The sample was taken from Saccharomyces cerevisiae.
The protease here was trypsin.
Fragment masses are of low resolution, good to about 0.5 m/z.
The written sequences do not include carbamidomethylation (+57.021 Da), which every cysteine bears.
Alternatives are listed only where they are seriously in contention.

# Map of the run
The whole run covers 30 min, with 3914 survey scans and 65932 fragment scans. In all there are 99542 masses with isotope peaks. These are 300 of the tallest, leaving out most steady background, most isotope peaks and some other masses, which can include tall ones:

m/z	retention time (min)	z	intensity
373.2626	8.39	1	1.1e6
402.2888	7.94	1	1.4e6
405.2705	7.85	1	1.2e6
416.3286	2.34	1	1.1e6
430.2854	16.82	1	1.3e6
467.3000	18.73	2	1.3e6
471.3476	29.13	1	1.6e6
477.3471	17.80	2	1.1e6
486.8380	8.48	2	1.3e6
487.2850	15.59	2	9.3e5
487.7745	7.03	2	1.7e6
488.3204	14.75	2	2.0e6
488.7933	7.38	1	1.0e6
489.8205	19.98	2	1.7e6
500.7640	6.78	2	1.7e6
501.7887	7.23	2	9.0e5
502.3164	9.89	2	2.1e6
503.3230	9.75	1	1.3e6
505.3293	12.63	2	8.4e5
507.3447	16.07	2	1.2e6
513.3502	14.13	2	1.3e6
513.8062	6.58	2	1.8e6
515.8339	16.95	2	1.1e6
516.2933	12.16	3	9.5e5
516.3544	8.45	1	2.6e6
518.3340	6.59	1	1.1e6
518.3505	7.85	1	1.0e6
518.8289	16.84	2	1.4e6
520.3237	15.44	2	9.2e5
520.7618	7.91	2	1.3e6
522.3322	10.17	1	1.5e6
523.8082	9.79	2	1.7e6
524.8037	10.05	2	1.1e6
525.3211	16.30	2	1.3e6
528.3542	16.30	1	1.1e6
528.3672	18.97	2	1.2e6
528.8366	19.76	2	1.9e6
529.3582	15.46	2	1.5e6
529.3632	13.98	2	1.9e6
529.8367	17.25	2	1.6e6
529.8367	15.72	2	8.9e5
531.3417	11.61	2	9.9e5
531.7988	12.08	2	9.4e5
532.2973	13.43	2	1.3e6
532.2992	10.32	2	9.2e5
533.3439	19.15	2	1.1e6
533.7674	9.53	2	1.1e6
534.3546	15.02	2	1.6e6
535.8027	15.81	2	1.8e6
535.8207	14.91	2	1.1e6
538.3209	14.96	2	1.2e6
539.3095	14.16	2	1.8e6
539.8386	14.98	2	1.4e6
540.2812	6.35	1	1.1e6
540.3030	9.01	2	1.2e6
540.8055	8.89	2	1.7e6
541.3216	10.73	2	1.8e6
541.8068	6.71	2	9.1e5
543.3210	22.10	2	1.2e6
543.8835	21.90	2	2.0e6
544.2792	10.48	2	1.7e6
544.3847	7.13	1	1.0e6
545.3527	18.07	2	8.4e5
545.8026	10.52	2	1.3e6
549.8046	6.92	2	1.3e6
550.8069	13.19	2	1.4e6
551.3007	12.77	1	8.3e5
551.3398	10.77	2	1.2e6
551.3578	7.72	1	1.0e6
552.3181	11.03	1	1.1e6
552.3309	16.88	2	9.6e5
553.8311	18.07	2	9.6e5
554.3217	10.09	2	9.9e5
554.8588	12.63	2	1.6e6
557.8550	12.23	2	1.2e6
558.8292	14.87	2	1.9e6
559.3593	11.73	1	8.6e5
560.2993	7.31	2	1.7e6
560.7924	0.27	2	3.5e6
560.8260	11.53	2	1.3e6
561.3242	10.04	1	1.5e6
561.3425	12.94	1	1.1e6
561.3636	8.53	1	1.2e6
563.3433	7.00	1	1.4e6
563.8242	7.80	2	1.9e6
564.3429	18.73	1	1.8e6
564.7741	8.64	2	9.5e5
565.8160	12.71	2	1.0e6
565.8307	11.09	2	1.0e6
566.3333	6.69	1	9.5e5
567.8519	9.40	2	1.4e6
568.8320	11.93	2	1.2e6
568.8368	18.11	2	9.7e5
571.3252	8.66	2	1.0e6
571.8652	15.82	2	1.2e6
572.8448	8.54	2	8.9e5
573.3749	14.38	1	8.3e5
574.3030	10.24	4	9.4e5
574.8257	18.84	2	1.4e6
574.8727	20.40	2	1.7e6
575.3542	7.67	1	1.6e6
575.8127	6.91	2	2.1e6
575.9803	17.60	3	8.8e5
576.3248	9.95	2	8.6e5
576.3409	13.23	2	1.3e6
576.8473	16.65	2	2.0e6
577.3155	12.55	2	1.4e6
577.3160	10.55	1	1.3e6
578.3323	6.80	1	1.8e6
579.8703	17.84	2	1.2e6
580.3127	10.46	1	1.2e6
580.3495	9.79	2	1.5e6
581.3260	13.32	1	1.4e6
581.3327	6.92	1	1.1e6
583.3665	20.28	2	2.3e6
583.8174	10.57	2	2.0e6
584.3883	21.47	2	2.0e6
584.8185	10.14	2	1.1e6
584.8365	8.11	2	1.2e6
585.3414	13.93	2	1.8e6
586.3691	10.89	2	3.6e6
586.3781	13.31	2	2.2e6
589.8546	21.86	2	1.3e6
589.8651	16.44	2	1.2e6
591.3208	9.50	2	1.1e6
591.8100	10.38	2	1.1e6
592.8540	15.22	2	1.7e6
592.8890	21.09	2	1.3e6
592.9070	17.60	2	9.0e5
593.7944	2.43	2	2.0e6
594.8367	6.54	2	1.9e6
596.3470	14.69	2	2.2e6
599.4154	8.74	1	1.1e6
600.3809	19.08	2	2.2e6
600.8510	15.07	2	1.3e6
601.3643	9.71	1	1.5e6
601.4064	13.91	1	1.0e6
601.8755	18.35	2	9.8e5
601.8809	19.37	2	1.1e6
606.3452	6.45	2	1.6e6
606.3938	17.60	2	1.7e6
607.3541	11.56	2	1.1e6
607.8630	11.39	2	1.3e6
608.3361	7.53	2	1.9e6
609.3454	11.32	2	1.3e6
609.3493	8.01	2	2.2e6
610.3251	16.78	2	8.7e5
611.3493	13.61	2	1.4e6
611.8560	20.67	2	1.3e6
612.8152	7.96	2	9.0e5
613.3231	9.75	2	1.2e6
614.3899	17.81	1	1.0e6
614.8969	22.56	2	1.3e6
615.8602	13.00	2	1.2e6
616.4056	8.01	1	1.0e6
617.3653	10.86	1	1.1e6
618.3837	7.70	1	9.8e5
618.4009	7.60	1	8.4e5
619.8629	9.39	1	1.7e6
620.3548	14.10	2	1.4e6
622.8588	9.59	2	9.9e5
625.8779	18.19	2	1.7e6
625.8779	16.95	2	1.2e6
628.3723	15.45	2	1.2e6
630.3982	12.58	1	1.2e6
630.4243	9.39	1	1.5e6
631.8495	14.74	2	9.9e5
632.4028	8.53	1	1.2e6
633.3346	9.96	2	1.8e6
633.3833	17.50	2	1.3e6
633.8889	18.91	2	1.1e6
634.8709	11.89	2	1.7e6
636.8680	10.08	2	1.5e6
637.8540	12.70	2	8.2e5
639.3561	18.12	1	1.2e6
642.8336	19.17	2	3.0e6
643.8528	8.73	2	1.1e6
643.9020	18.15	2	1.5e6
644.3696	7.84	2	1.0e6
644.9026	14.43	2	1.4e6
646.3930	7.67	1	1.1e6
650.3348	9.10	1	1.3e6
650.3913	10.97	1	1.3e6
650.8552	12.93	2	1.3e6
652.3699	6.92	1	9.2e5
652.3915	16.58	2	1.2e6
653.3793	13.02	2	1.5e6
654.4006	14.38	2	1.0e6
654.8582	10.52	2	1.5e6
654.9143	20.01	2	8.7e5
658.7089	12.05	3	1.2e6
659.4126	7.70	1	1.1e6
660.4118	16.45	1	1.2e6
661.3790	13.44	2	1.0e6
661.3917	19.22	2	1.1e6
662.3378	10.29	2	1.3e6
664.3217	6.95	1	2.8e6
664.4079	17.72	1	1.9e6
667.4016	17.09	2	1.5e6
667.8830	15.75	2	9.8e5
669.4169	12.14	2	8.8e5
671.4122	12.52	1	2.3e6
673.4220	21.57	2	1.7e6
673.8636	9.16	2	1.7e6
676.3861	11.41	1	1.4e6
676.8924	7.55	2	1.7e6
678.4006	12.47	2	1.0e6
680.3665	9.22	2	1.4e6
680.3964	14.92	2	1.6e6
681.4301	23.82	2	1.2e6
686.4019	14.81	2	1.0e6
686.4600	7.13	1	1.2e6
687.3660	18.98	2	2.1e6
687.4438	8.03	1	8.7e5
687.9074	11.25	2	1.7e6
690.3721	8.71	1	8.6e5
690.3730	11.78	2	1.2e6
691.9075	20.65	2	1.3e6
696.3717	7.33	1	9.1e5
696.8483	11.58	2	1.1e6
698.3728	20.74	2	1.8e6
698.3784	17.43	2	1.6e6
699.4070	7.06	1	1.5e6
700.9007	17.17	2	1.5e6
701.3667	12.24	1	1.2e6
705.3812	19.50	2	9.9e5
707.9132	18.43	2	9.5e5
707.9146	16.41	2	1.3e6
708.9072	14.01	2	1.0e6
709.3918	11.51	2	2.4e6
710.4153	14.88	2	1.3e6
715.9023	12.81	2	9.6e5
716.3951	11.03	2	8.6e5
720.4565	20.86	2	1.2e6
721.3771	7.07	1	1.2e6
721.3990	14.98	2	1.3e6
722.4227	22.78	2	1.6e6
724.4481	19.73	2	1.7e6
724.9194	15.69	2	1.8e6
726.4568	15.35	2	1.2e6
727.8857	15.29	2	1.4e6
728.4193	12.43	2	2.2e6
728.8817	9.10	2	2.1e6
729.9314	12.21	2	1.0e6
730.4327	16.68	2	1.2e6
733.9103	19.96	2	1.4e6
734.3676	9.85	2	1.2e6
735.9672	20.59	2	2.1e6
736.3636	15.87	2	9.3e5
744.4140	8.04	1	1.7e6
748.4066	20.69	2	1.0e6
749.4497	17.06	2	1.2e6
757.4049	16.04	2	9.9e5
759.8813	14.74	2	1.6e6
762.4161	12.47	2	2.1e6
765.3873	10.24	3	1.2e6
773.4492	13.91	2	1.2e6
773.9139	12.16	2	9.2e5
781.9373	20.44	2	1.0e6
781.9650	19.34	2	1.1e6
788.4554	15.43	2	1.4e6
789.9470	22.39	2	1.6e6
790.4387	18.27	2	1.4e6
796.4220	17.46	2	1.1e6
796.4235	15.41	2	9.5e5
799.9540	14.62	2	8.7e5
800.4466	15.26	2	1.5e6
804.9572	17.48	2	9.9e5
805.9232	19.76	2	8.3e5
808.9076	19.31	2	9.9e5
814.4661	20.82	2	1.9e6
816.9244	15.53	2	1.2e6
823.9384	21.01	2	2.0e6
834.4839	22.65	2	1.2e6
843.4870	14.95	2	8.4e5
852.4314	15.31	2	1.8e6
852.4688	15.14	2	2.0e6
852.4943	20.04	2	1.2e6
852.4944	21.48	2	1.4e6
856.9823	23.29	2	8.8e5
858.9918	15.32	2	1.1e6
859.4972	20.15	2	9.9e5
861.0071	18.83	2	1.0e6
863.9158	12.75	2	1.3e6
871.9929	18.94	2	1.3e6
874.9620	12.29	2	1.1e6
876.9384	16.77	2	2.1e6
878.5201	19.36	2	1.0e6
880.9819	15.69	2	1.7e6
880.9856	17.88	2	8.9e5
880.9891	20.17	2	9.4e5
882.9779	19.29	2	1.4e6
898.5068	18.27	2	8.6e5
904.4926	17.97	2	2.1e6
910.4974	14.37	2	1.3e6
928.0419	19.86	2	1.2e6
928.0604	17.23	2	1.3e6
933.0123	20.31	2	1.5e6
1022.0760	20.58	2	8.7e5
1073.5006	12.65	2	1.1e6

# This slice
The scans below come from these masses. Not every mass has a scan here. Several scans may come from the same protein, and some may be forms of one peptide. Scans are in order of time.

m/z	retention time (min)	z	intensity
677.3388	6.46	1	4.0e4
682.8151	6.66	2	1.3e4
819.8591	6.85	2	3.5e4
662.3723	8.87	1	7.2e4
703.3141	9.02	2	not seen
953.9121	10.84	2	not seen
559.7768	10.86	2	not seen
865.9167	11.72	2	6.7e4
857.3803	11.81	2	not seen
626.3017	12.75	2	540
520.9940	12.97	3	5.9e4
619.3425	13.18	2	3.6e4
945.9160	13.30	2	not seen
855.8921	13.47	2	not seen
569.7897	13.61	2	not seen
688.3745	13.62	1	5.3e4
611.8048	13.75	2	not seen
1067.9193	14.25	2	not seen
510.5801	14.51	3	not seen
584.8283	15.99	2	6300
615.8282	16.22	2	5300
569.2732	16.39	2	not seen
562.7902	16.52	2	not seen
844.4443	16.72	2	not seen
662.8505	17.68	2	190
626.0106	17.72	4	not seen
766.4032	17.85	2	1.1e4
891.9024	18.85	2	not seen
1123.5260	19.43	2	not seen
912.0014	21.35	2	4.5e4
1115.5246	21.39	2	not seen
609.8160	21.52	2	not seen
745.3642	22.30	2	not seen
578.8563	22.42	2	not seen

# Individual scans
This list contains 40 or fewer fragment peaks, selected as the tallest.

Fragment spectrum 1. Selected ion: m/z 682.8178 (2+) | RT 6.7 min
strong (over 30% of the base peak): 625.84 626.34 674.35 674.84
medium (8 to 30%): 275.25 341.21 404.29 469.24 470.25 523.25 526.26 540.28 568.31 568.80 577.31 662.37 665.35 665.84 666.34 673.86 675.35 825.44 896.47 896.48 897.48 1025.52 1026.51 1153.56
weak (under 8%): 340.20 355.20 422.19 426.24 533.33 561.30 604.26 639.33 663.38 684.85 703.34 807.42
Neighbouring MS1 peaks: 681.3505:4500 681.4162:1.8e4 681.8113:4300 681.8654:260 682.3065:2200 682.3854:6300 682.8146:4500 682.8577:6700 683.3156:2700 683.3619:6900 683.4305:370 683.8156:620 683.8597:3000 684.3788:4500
What each peak is:
275.25,y2
404.29,y3
533.33,y4
662.37,y5
825.44,y6
896.47,y7
1025.52,y8
1153.56,y9
577.31,y9++
625.84,y10++
340.20,b3
469.24,b4
540.28,b5
703.34,b6
807.42,y6-H2O
568.31,y9-H2O++
523.25,b5-NH3
673.86,parent-H2O++
1026.51,y8 iso1
Leading candidate: NPQEAYEEEKK (prob. 99%)
Source protein: Vacuolar transporter chaperone 3 complex subunit 3 (VTC3, Q02725)

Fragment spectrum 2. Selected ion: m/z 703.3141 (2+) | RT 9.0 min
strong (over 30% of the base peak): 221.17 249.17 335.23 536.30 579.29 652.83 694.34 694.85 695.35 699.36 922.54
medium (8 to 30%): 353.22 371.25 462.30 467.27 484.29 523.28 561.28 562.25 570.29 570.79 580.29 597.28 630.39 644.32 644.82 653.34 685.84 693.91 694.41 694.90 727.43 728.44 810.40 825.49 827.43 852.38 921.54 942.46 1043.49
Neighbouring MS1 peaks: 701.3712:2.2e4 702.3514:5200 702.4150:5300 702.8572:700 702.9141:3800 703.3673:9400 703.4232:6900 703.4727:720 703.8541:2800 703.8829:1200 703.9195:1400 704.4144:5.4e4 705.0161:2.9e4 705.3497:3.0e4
What each peak is:
536.30,y6
699.36,y7
827.43,y8
942.46,y9
1043.49,y10
652.83,y12++
249.17,b2
579.29,b5
462.30,y5-NH3
810.40,y8-NH3
570.29,y11-H2O++
561.28,b5-H2O
562.25,b5-NH3
852.38,b7-H2O
221.17,a2
335.23,y3 or a3
694.34,parent-H2O++
580.29,b5 iso1
Leading candidate: TFNTDQYGGSSTK (prob. 99%)
Source protein: ISWI one complex protein 2 (IOC2, Q12072)

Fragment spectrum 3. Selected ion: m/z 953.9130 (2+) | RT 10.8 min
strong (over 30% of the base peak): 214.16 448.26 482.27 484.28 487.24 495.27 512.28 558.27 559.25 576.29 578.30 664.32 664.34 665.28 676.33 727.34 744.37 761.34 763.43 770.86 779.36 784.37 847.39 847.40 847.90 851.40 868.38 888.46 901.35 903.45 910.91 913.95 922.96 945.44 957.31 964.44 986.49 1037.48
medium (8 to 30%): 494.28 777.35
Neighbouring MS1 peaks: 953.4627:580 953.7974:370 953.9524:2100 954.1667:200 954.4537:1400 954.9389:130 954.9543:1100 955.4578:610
What each peak is:
448.26,y3
664.34,y5
779.36,y6
964.44,y8
847.40,y17++
214.16,b2
576.29,b6
744.37,b8
558.27,b6-H2O
727.34,b8-NH3
559.25,b6-NH3 or y4-H2O
665.28,y5 iso1
Leading candidate: NVGASM(ox)PAGAANADSEDWK (prob. 90%)
Source protein: ISWI one complex protein 2 (IOC2, Q12072)

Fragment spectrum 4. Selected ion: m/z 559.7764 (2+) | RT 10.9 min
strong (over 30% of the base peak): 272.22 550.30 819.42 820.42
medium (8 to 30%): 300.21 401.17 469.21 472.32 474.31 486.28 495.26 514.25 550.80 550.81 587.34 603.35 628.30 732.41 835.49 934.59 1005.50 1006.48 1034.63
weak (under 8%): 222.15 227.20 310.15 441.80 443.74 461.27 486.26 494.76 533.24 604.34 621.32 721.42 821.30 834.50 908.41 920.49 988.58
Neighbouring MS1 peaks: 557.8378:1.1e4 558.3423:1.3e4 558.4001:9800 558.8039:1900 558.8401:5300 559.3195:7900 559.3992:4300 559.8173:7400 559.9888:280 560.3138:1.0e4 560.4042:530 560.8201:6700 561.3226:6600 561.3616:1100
What each peak is:
474.31,y4
603.35,y5
732.41,y6
819.42,y7
1005.50,y8
300.21,b2
988.58,y8-NH3
272.22,a2
550.30,parent-H2O++
604.34,y5 iso1
820.42,y7 iso1
Leading candidate: IWSEEPTTR (prob. 99%)
Source protein: Protein HIR1 (HIR1, P32479)

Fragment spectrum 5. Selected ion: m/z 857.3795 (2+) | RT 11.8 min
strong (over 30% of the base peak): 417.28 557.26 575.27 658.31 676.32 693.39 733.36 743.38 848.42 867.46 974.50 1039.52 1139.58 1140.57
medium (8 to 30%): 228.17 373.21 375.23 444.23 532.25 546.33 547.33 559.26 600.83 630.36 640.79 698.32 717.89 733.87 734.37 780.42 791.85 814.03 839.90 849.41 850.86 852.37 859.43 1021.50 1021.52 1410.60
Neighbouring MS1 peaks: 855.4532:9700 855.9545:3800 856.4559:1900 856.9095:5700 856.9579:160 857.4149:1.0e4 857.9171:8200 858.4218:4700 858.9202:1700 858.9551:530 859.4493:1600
What each peak is:
417.28,y3
546.33,y4
693.39,y5
780.42,y6
867.46,y7
1139.58,y10
575.27,b5
676.32,b6
733.36,b7
557.26,b5-H2O
658.31,b6-H2O
547.33,a5
1021.50,b10 or y9-NH3
848.42,parent-H2O++
1140.57,y10 iso1
Leading candidate: TENTETGNSSFEEIR (prob. 99%)
Source protein: Vacuolar transporter chaperone 3 complex subunit 3 (VTC3, Q02725)

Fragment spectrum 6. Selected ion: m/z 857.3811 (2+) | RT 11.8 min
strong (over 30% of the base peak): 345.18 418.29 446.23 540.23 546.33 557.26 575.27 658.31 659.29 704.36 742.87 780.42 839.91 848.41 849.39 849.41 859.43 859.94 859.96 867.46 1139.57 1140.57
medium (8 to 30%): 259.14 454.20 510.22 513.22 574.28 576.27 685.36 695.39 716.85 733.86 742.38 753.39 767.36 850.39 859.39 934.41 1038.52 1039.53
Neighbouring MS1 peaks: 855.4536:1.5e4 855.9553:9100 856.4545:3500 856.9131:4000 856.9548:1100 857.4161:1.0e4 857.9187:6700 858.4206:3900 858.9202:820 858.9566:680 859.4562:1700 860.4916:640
The same precursor as scan 5 and at about the same time. Recurring here: scan 5's b5, y4, y6, y7 and y10.
What each peak is:
546.33,y4
780.42,y6
867.46,y7
1038.52,y9
1139.57,y10
685.36,y12++
742.38,y13++
345.18,b3
446.23,b4
575.27,b5
934.41,b9
557.26,b5-H2O
658.31,b6-H2O
848.41,parent-H2O++
576.27,b5 iso1
1140.57,y10 iso1
Leading candidate: TENTETGNSSFEEIR (prob. 99%)
Source protein: Vacuolar transporter chaperone 3 complex subunit 3 (VTC3, Q02725)

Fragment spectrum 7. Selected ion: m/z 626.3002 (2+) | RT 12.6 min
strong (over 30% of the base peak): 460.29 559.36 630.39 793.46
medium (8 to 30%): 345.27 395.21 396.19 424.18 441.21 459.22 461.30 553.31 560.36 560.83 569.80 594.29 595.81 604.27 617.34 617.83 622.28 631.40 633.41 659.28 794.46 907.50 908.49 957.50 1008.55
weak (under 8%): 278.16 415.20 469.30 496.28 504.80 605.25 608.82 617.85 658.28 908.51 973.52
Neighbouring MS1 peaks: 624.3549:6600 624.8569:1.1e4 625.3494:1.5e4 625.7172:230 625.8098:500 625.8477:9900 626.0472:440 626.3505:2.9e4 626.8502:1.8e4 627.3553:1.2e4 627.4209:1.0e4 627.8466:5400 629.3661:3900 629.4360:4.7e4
What each peak is:
460.29,y4
559.36,y5
630.39,y6
793.46,y7
907.50,y8
1008.55,y9
504.80,y9++
459.22,b4
622.28,b5
441.21,b4-H2O
604.27,b5-H2O
594.29,a5
345.27,y3 or b3
617.34,parent-H2O++
461.30,y4 iso1
560.36,y5 iso1
631.40,y6 iso1
794.46,y7 iso1
Leading candidate: ENTNYAVDLGR (prob. 99%)
Source protein: Fimbrin (SAC6, P32599)

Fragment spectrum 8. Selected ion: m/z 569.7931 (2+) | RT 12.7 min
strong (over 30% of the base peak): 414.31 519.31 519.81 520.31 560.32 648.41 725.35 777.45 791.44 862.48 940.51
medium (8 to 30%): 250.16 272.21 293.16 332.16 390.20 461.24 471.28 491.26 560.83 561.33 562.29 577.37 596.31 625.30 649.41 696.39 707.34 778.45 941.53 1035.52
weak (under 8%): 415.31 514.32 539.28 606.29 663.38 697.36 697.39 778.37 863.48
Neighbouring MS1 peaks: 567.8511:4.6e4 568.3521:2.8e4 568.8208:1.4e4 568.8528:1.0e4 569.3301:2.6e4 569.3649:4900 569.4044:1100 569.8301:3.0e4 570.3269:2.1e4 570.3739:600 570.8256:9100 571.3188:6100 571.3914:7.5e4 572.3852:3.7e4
What each peak is:
414.31,y4
577.37,y5
648.41,y6
777.45,y7
940.51,y8
519.31,y9++
491.26,b4
562.29,b5
725.35,b6
707.34,b6-H2O
560.83,parent-H2O++
415.31,y4 iso1
649.41,y6 iso1
778.37,y7 iso1
941.53,y8 iso1
Leading candidate: TPYEAYPIGK (prob. 99%)
Source protein: Axial budding pattern protein 2 (AXL2, P38928)

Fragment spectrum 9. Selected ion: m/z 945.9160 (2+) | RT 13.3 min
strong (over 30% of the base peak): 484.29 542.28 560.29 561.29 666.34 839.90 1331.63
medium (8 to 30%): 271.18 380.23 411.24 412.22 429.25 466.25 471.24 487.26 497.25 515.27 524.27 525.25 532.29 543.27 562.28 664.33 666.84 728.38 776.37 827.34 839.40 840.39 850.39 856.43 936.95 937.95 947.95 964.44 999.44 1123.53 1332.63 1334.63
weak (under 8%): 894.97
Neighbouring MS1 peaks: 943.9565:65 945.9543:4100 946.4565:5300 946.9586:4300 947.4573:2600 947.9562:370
Compared with scan 3, this peptide measures about 15.99 Da lighter. Shared peaks include that scan's y5 and y8. Shifted by that mass: scan 3's b6 to 560.29, b8 to 728.38.
What each peak is:
664.33,y5
850.39,y7
964.44,y8
1331.63,y13
666.34,y13++
271.18,b3
429.25,b5
560.29,b6
728.38,b8
856.43,b10
411.24,b5-H2O
542.28,b6-H2O
532.29,a6
839.40,b10-NH3 or y17++
936.95,parent-H2O++
561.29,b6 iso1
1332.63,y13 iso1
Leading candidate: NVGASMPAGAANADSEDWK (prob. 99%)
Source protein: ISWI one complex protein 2 (IOC2, Q12072)

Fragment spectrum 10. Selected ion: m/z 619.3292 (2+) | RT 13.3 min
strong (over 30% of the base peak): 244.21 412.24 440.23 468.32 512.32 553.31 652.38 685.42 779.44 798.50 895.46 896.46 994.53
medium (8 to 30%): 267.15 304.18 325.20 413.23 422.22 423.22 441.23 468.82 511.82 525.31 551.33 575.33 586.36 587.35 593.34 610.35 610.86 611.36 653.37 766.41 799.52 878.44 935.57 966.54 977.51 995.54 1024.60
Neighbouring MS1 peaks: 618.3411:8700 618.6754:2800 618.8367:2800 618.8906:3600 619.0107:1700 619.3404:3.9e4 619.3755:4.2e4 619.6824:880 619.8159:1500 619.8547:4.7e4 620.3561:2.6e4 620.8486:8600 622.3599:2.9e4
What each peak is:
244.21,y2
586.36,y5
685.42,y6
798.50,y7
935.57,y8
468.32,y8++
511.82,y9++
440.23,b4
553.31,b5
652.38,b6
766.41,b7
895.46,b8
994.53,b9
325.20,y3-H2O
422.22,b4-H2O
878.44,b8-NH3
977.51,b9-NH3
412.24,a4
525.31,a5
966.54,a9
610.35,parent-H2O++
441.23,b4 iso1
653.37,b6 iso1
799.52,y7 iso1
896.46,b8 iso1
995.54,b9 iso1
Leading candidate: TNSHLVNEVPK (prob. 99%)
Source protein: Vacuolar transporter chaperone 3 complex subunit 3 (VTC3, Q02725)

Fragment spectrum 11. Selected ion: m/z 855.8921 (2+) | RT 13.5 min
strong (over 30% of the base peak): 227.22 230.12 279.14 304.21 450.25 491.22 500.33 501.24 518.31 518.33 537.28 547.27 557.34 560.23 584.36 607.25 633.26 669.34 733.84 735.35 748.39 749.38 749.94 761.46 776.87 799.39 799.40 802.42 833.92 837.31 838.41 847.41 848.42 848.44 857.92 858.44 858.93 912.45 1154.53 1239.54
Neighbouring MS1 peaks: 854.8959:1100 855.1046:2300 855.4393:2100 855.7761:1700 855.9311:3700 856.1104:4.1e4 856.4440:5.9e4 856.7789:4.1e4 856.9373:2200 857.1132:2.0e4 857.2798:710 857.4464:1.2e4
What each peak is:
518.31,y4
633.26,y5
748.39,y6
1154.53,y9
799.39,y13++
227.22,b2
557.34,b5
669.34,b6-NH3
Leading candidate: ILDNTENYDDTELR (prob. 90%)
Source protein: Kinetochore-associated protein DSN1 (DSN1, P40568)

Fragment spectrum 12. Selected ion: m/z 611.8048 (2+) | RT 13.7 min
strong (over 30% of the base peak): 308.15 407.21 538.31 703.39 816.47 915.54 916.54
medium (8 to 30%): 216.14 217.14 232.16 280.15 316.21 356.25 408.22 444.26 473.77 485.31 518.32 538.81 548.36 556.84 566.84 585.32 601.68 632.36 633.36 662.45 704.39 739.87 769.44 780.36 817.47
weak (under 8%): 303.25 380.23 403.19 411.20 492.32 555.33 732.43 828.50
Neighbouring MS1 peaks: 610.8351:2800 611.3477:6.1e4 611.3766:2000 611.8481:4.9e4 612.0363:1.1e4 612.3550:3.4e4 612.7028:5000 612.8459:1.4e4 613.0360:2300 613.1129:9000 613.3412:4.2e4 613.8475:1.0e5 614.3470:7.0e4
What each peak is:
518.32,y4
632.36,y5
703.39,y6
816.47,y7
915.54,y8
538.31,y9++
308.15,b2
407.21,b3
280.15,a2
492.32,a4
633.36,y5 iso1
704.39,y6 iso1
817.47,y7 iso1
Leading candidate: FCVLANYAHK (prob. 99%)
Source protein: Replication factor C subunit 3 (RFC3, P38629)

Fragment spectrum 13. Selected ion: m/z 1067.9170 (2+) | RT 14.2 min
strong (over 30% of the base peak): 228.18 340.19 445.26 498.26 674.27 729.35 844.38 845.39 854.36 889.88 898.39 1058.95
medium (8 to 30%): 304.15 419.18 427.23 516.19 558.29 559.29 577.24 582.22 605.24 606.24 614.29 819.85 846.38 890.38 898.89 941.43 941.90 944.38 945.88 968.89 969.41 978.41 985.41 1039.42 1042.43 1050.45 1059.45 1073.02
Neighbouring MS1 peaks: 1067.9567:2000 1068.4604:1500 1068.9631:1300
What each peak is:
340.19,y3
498.26,y5
944.38,y9
228.18,b2
558.29,b5
729.35,b7
844.38,b8
941.43,b9
427.23,b4-NH3
1058.95,parent-H2O++
845.39,b8 iso1
Leading candidate: NISENGNDPYSDDTDSASSF (prob. 90%)
Source protein: Vacuolar transporter chaperone 3 complex subunit 3 (VTC3, Q02725)

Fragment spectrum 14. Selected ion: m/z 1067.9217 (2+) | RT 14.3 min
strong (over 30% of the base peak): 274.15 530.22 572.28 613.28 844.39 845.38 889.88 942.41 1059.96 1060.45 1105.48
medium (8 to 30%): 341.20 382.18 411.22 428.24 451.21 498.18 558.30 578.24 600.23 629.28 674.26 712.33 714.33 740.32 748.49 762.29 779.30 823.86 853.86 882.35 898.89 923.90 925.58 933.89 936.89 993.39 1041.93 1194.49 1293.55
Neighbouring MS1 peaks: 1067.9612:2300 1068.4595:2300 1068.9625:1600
Same precursor as scan 13 and at about the same time. Recurring here: that scan's b5, b8 and y5.
What each peak is:
411.22,y4
498.18,y5
613.28,y6
714.33,y7
1194.49,y11
558.30,b5
844.39,b8
712.33,b7-NH3
530.22,a5
Leading candidate: NISENGNDPYSDDTDSASSF (prob. 90%)
Source protein: Vacuolar transporter chaperone 3 complex subunit 3 (VTC3, Q02725)

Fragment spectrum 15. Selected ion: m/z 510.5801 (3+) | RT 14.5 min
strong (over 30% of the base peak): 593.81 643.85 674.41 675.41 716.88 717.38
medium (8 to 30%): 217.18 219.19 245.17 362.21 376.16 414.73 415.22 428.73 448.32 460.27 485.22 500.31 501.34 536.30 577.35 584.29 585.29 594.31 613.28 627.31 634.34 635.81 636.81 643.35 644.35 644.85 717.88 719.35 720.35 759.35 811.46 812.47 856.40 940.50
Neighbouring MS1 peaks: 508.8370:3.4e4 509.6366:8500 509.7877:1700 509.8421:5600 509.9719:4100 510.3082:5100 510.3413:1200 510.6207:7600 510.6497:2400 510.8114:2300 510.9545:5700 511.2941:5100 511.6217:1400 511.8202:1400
What each peak is:
448.32,y4
577.35,y5
674.41,y6
811.46,y7
940.50,y8
536.30,y9++
593.81,y10++
643.35,y11++
716.88,y12++
245.17,b2
719.35,b6
856.40,b7
428.73,b7++
635.81,b11++
634.34,y11-H2O++
217.18,a2
675.41,y6 iso1
812.47,y7 iso1
Leading candidate: PFVDMEHPETSIK (prob. 99%)
Source protein: Proliferating cell nuclear antigen (POL30, P15873)

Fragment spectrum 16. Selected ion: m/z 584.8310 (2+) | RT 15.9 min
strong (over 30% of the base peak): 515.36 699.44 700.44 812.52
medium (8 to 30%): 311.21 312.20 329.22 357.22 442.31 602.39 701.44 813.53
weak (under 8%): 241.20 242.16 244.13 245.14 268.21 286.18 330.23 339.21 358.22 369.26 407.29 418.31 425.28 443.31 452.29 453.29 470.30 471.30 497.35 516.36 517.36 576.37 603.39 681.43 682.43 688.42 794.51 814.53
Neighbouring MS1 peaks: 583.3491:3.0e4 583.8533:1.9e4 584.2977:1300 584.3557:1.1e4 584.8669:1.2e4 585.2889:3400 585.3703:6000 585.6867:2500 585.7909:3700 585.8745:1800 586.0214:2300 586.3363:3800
What each peak is:
418.31,y4
515.36,y5
602.39,y6
699.44,y7
812.52,y8
244.13,b3
357.22,b4
470.30,b5
497.35,y5-H2O
681.43,y7-H2O
794.51,y8-H2O
339.21,b4-H2O
452.29,b5-H2O
329.22,a4
442.31,a5
358.22,b4 iso1
516.36,y5 iso1
603.39,y6 iso1
700.44,y7 iso1
813.53,y8 iso1
Leading candidate: GDAILPSPGLTK (prob. 99%)
Source protein: Uncharacterized oxidoreductase YKL107W (YKL107W, P34251)

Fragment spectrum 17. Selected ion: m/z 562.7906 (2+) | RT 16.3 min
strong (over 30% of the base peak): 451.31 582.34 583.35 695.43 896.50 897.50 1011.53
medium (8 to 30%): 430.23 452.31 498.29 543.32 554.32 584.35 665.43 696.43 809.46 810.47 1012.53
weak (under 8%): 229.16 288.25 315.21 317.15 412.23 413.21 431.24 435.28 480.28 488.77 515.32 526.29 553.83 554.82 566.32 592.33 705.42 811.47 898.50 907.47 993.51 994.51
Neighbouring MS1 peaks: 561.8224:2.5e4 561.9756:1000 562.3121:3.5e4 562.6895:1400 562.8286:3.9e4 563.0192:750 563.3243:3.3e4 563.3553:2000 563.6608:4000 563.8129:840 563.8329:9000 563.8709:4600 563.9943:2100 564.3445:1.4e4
What each peak is:
451.31,y3
582.34,y4
695.43,y5
809.46,y6
896.50,y7
1011.53,y8
229.16,b2
430.23,b4
543.32,b5
993.51,y8-H2O
994.51,y8-NH3
412.23,b4-H2O
526.29,b5-NH3
515.32,a5
553.83,parent-H2O++
431.24,b4 iso1
452.31,y3 iso1
583.35,y4 iso1
696.43,y5 iso1
810.47,y6 iso1
897.50,y7 iso1
1012.53,y8 iso1
Leading candidate: IDSNIMYIR (prob. 99%)
Source protein: Vacuolar transporter chaperone 3 complex subunit 3 (VTC3, Q02725)

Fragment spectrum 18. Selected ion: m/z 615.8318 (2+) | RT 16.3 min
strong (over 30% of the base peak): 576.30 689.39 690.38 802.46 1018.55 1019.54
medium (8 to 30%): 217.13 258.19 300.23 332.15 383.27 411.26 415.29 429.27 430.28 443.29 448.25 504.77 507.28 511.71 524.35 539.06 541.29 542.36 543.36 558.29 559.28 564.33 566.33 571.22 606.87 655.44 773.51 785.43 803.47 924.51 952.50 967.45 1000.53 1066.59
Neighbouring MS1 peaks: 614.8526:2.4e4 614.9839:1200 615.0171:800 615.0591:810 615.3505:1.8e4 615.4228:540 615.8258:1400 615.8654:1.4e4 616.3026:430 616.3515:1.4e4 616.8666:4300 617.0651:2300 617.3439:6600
What each peak is:
448.25,y4
576.30,y5
689.39,y6
802.46,y7
1018.55,y9
566.33,y10++
300.23,b3
429.27,b4
655.44,b6
558.29,y5-H2O
559.28,y5-NH3
785.43,y7-NH3
1000.53,y9-H2O
411.26,b4-H2O
524.35,b5-H2O
952.50,b9-NH3
1066.59,b10-H2O
606.87,parent-H2O++
690.38,y6 iso1
803.47,y7 iso1
1019.54,y9 iso1
Leading candidate: VLSELLQADDK (prob. 99%)
Source protein: Eukaryotic peptide chain release factor subunit 1 (SUP45, P12385)

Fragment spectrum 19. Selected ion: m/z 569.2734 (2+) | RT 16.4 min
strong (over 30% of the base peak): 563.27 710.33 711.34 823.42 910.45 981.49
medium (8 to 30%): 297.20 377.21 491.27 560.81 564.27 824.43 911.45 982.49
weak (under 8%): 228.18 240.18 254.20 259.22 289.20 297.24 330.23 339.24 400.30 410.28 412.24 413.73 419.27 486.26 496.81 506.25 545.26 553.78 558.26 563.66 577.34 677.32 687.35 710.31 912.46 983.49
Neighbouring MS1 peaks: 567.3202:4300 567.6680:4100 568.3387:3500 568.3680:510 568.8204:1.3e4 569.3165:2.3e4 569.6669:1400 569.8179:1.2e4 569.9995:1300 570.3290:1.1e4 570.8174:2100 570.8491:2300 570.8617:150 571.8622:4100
What each peak is:
377.21,y3
506.25,y4
563.27,y5
710.33,y6
823.42,y7
412.24,y7++
910.45,y8
981.49,y9
491.27,y9++
228.18,b3
545.26,y5-H2O
297.20,b4-H2O
410.28,b5-H2O
400.30,a5
711.34,y6 iso1
824.43,y7 iso1
911.45,y8 iso1
982.49,y9 iso1
Leading candidate: GVASLFGEDDK (prob. 99%)
Source protein: Vacuolar transporter chaperone 3 complex subunit 3 (VTC3, Q02725)

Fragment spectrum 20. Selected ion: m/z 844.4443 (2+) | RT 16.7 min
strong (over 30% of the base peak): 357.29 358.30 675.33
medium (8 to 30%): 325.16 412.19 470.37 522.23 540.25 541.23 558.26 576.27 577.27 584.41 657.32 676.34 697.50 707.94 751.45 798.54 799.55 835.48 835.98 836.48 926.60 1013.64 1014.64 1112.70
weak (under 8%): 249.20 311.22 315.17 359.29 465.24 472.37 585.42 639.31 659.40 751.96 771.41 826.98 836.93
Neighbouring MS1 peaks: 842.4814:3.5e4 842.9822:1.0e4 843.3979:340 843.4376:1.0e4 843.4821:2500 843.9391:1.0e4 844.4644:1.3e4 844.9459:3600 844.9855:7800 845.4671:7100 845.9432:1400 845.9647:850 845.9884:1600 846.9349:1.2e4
What each peak is:
357.29,y3
470.37,y4
584.41,y5
697.50,y6
798.54,y7
926.60,y8
1013.64,y9
1112.70,y10
707.94,y13++
751.45,y14++
576.27,b6
675.33,b7
558.26,b6-H2O
657.32,b7-H2O
835.48,parent-H2O++
585.42,y5 iso1
676.34,b7 iso1
799.55,y7 iso1
Leading candidate: EGSSSQVSQTLNIPIK (prob. 99%)
Source protein: ISWI one complex protein 2 (IOC2, Q12072)

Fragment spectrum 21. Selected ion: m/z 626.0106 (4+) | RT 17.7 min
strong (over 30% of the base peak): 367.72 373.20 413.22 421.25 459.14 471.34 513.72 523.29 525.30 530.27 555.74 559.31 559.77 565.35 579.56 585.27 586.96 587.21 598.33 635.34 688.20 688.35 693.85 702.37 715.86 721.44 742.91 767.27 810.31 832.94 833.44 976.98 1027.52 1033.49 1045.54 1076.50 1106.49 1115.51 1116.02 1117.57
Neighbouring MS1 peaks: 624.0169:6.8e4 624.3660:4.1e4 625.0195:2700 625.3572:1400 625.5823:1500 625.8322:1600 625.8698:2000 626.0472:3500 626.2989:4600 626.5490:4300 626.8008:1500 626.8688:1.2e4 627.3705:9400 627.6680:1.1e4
What each peak is: no ion series assigned
Leading candidate: no peptide assigned

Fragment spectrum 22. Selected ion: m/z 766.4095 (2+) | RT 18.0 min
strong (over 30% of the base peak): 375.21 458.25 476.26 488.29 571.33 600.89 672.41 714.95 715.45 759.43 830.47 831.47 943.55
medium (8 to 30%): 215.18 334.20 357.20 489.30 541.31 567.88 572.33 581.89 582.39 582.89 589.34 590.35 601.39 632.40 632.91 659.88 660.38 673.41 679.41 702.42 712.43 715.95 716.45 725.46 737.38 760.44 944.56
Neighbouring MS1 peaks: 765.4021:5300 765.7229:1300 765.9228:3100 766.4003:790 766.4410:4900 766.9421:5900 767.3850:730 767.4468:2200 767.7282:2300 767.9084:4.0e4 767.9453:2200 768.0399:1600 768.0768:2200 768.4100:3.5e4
What each peak is:
672.41,y6
759.43,y7
830.47,y8
943.55,y9
215.18,b2
375.21,b3
476.26,b4
589.34,b5
702.42,b6
357.20,b3-H2O
458.25,b4-H2O
571.33,b5-H2O
572.33,b5-H2O iso1
673.41,y6 iso1
760.44,y7 iso1
831.47,y8 iso1
944.56,y9 iso1
Leading candidate: TICTLIASPAIESR (prob. 98%)
Source protein: Uncharacterized oxidoreductase YKL107W (YKL107W, P34251)

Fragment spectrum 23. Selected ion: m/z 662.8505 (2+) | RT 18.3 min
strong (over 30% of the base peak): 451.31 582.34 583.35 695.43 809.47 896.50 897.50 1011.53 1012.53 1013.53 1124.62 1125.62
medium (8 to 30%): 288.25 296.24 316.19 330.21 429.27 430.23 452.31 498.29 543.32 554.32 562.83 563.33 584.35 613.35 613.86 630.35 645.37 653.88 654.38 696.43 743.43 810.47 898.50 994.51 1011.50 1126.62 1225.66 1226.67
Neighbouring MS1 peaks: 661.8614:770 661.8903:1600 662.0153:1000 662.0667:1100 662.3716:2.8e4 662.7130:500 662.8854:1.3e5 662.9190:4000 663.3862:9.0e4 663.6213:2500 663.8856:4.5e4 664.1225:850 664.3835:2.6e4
Compared with scan 17, this peptide measures about 200.12 Da heavier. Shared peaks include that scan's y3, y4, y5, y6, y7 and y8. Shifted by that mass: that scan's b2 to 429.27 (b4 here), b4 to 630.35 (b6 here), b5 to 743.43 (b7 here).
What each peak is:
288.25,y2
451.31,y3
582.34,y4
695.43,y5
809.47,y6
896.50,y7
1011.53,y8
1124.62,y9
562.83,y9++
1225.66,y10
429.27,b4
630.35,b6
743.43,b7
994.51,y8-NH3
296.24,b3-H2O
498.29,b5-H2O
613.35,b6-NH3 or y10++
653.88,parent-H2O++
452.31,y3 iso1
583.35,y4 iso1
810.47,y6 iso1
897.50,y7 iso1
1012.53,y8 iso1
1226.67,y10 iso1
Leading candidate: VTIDSNIMYIR (prob. 99%)
Source protein: Vacuolar transporter chaperone 3 complex subunit 3 (VTC3, Q02725)

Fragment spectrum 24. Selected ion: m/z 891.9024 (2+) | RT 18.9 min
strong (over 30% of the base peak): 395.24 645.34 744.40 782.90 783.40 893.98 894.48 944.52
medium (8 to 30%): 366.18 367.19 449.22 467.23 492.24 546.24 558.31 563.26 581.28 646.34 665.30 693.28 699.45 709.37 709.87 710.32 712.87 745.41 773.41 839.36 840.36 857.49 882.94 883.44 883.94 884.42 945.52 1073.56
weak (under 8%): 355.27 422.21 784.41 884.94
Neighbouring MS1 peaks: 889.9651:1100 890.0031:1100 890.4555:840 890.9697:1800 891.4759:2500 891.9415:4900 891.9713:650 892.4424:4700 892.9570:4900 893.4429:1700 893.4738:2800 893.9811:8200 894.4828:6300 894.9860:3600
What each peak is:
395.24,y3
558.31,y4
645.34,y5
744.40,y6
857.49,y7
944.52,y8
1073.56,y9
709.37,y12++
782.90,y13++
366.18,b3
467.23,b4
581.28,b5
710.32,b6
839.36,b7
449.22,b4-H2O
563.26,b5-H2O
693.28,b6-NH3
882.94,parent-H2O++
646.34,y5 iso1
745.41,y6 iso1
945.52,y8 iso1
Leading candidate: SMFTNEESIVSYYGR (prob. 99%)
Source protein: Axial budding pattern protein 2 (AXL2, P38928)

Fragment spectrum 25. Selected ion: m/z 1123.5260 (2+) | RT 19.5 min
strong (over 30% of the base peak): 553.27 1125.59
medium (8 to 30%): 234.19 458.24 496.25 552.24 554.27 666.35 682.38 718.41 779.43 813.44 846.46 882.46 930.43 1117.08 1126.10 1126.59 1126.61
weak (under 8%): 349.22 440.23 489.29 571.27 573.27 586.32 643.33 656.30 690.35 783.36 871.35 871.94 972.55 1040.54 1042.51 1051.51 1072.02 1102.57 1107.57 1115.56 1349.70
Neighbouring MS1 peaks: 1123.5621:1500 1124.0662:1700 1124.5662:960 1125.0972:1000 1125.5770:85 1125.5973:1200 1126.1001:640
What each peak is:
234.19,y2
349.22,y3
496.25,y4
553.27,y5
666.35,y6
779.43,y7
1040.54,y9
458.24,b5
586.32,b6
930.43,b9
440.23,b5-H2O
656.30,b7-NH3
783.36,b8-H2O
554.27,y5 iso1
Leading candidate: ANQGSQSQELYFNIIGM(ox)DSK (prob. 99%)
Source protein: Axial budding pattern protein 2 (AXL2, P38928)

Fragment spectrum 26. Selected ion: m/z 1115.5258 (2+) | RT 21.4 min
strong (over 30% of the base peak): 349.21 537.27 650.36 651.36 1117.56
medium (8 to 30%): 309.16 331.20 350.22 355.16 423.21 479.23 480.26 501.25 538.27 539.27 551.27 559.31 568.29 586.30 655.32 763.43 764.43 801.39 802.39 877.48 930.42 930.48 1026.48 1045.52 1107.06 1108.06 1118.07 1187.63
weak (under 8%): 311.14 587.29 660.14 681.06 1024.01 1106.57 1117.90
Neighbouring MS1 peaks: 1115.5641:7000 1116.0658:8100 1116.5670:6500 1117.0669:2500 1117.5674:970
Against scan 25, the neutral mass is about 16.00 Da lighter. Shared peaks include scan 25's b6, b9 and y3. Shifted by that mass: that scan's y4 to 480.26, y5 to 537.27, y6 to 650.36, y7 to 763.43.
What each peak is:
349.21,y3
480.26,y4
537.27,y5
650.36,y6
763.43,y7
877.48,y8
1187.63,y10
586.30,b6
801.39,b8
930.42,b9
331.20,y3-H2O
568.29,b6-H2O
655.32,b7-H2O
1026.48,b10-NH3
1106.57,parent-H2O++
350.22,y3 iso1
538.27,y5 iso1
587.29,b6 iso1
651.36,y6 iso1
802.39,b8 iso1
Leading candidate: ANQGSQSQELYFNIIGMDSK (prob. 99%)
Source protein: Axial budding pattern protein 2 (AXL2, P38928)

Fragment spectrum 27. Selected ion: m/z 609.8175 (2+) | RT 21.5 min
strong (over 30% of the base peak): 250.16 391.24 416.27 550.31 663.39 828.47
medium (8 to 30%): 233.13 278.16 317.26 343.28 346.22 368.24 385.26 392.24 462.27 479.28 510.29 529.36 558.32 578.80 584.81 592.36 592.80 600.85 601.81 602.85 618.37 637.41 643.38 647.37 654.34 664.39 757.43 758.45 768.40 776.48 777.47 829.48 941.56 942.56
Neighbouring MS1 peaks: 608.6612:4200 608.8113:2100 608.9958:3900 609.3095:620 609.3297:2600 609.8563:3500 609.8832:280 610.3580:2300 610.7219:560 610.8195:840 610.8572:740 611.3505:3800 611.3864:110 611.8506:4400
What each peak is:
416.27,y3
529.36,y4
643.38,y5
757.43,y6
828.47,y7
941.56,y8
278.16,b2
391.24,b3
462.27,b4
558.32,b5-H2O
250.16,a2
600.85,parent-H2O++
392.24,b3 iso1
758.45,y6 iso1
829.48,y7 iso1
Leading candidate: NYLANNLHLF (prob. 99%)
Source protein: ISWI one complex protein 2 (IOC2, Q12072)

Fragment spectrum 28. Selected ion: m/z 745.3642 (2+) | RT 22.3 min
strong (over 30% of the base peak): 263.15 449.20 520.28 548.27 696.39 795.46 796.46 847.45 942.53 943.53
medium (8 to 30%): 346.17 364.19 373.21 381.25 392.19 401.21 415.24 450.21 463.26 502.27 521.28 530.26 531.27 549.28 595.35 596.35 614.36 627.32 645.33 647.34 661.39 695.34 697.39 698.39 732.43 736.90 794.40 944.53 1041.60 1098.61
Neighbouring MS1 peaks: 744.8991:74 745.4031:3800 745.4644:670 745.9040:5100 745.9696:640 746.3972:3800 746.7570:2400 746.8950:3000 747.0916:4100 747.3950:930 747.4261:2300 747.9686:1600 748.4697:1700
What each peak is:
381.25,y3
595.35,y5
696.39,y6
795.46,y7
942.53,y8
1041.60,y9
1098.61,y10
614.36,y11++
263.15,b2
392.19,b3
449.20,b4
548.27,b5
695.34,b6
794.40,b7
463.26,y4-NH3
530.26,b5-H2O
520.28,a5
364.19,a3 or y3-NH3
450.21,b4 iso1
549.28,b5 iso1
697.39,y6 iso1
943.53,y8 iso1
Leading candidate: FDEGVFVTDVFSK (prob. 99%)
Source protein: ISWI one complex protein 2 (IOC2, Q12072)

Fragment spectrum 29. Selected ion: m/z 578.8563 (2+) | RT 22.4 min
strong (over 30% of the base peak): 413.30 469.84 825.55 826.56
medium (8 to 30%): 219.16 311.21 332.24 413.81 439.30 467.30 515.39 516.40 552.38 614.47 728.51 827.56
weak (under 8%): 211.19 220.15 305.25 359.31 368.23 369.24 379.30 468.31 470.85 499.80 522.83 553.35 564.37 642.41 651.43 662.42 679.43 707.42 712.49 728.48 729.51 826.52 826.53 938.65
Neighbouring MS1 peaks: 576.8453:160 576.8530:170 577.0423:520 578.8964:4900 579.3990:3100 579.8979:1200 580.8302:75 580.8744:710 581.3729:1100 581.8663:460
What each peak is:
359.31,y3
515.39,y5
614.47,y6
728.51,y7
825.55,y8
413.30,y8++
938.65,y9
469.84,y9++
219.16,b2
332.24,b3
642.41,b6
729.51,y7 iso1
826.52,y8 iso1
Leading candidate: FALPNVGVLVK (prob. 99%)
Source protein: ISWI one complex protein 2 (IOC2, Q12072)

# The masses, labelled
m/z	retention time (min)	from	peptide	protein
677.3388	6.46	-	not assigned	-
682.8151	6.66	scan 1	NPQEAYEEEKK	VTC3
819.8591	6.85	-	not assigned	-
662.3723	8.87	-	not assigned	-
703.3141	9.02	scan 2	TFNTDQYGGSSTK	IOC2
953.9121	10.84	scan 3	NVGASM(ox)PAGAANADSEDWK	IOC2
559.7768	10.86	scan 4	IWSEEPTTR	HIR1
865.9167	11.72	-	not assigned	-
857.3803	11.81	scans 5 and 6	TENTETGNSSFEEIR	VTC3
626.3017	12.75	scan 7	ENTNYAVDLGR	SAC6
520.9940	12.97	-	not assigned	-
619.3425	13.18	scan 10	TNSHLVNEVPK	VTC3
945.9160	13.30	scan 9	NVGASMPAGAANADSEDWK	IOC2
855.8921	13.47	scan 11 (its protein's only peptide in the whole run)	ILDNTENYDDTELR	DSN1 (rests on one peptide)
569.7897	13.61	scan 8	TPYEAYPIGK	AXL2
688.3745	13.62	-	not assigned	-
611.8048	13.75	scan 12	FCVLANYAHK	RFC3
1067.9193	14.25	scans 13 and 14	NISENGNDPYSDDTDSASSF	VTC3
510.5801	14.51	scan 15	PFVDMEHPETSIK	POL30
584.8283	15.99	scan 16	GDAILPSPGLTK	YKL107W
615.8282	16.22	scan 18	VLSELLQADDK	SUP45
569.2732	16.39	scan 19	GVASLFGEDDK	VTC3
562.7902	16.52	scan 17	IDSNIMYIR	VTC3
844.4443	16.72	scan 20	EGSSSQVSQTLNIPIK	IOC2
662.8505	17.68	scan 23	VTIDSNIMYIR	VTC3
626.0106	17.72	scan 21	not assigned	-
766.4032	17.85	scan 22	TICTLIASPAIESR	YKL107W
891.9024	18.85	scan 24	SMFTNEESIVSYYGR	AXL2
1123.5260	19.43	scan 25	ANQGSQSQELYFNIIGM(ox)DSK	AXL2
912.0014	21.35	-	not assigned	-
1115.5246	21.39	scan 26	ANQGSQSQELYFNIIGMDSK	AXL2
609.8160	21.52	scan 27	NYLANNLHLF	IOC2
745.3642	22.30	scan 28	FDEGVFVTDVFSK	IOC2
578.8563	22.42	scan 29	FALPNVGVLVK	IOC2

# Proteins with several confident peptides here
- Scans 1, 5, 6, 10, 13, 14, 17, 19 and 23: 7 peptides of Vacuolar transporter chaperone 3 complex subunit 3 (VTC3, Q02725). These scans cover residues 344-358, 437-447, 514-524, 531-541, 560-570 and 655-674 of its 835 residues.
- Scans 2, 3, 9, 20, 27, 28 and 29: 6 peptides of ISWI one complex protein 2 (IOC2, Q12072). These scans cover residues 11-29, 82-94, 102-114, 210-219, 240-250 and 258-273 of its 812 residues.
- Scans 8, 24, 25 and 26: 3 peptides of Axial budding pattern protein 2 (AXL2, P38928). These scans cover residues 23-32, 169-183 and 423-442 of its 823 residues.
- Scans 16 and 22: 2 peptides of Uncharacterized oxidoreductase YKL107W (YKL107W, P34251). These scans cover residues 247-260 and 269-280 of its 309 residues.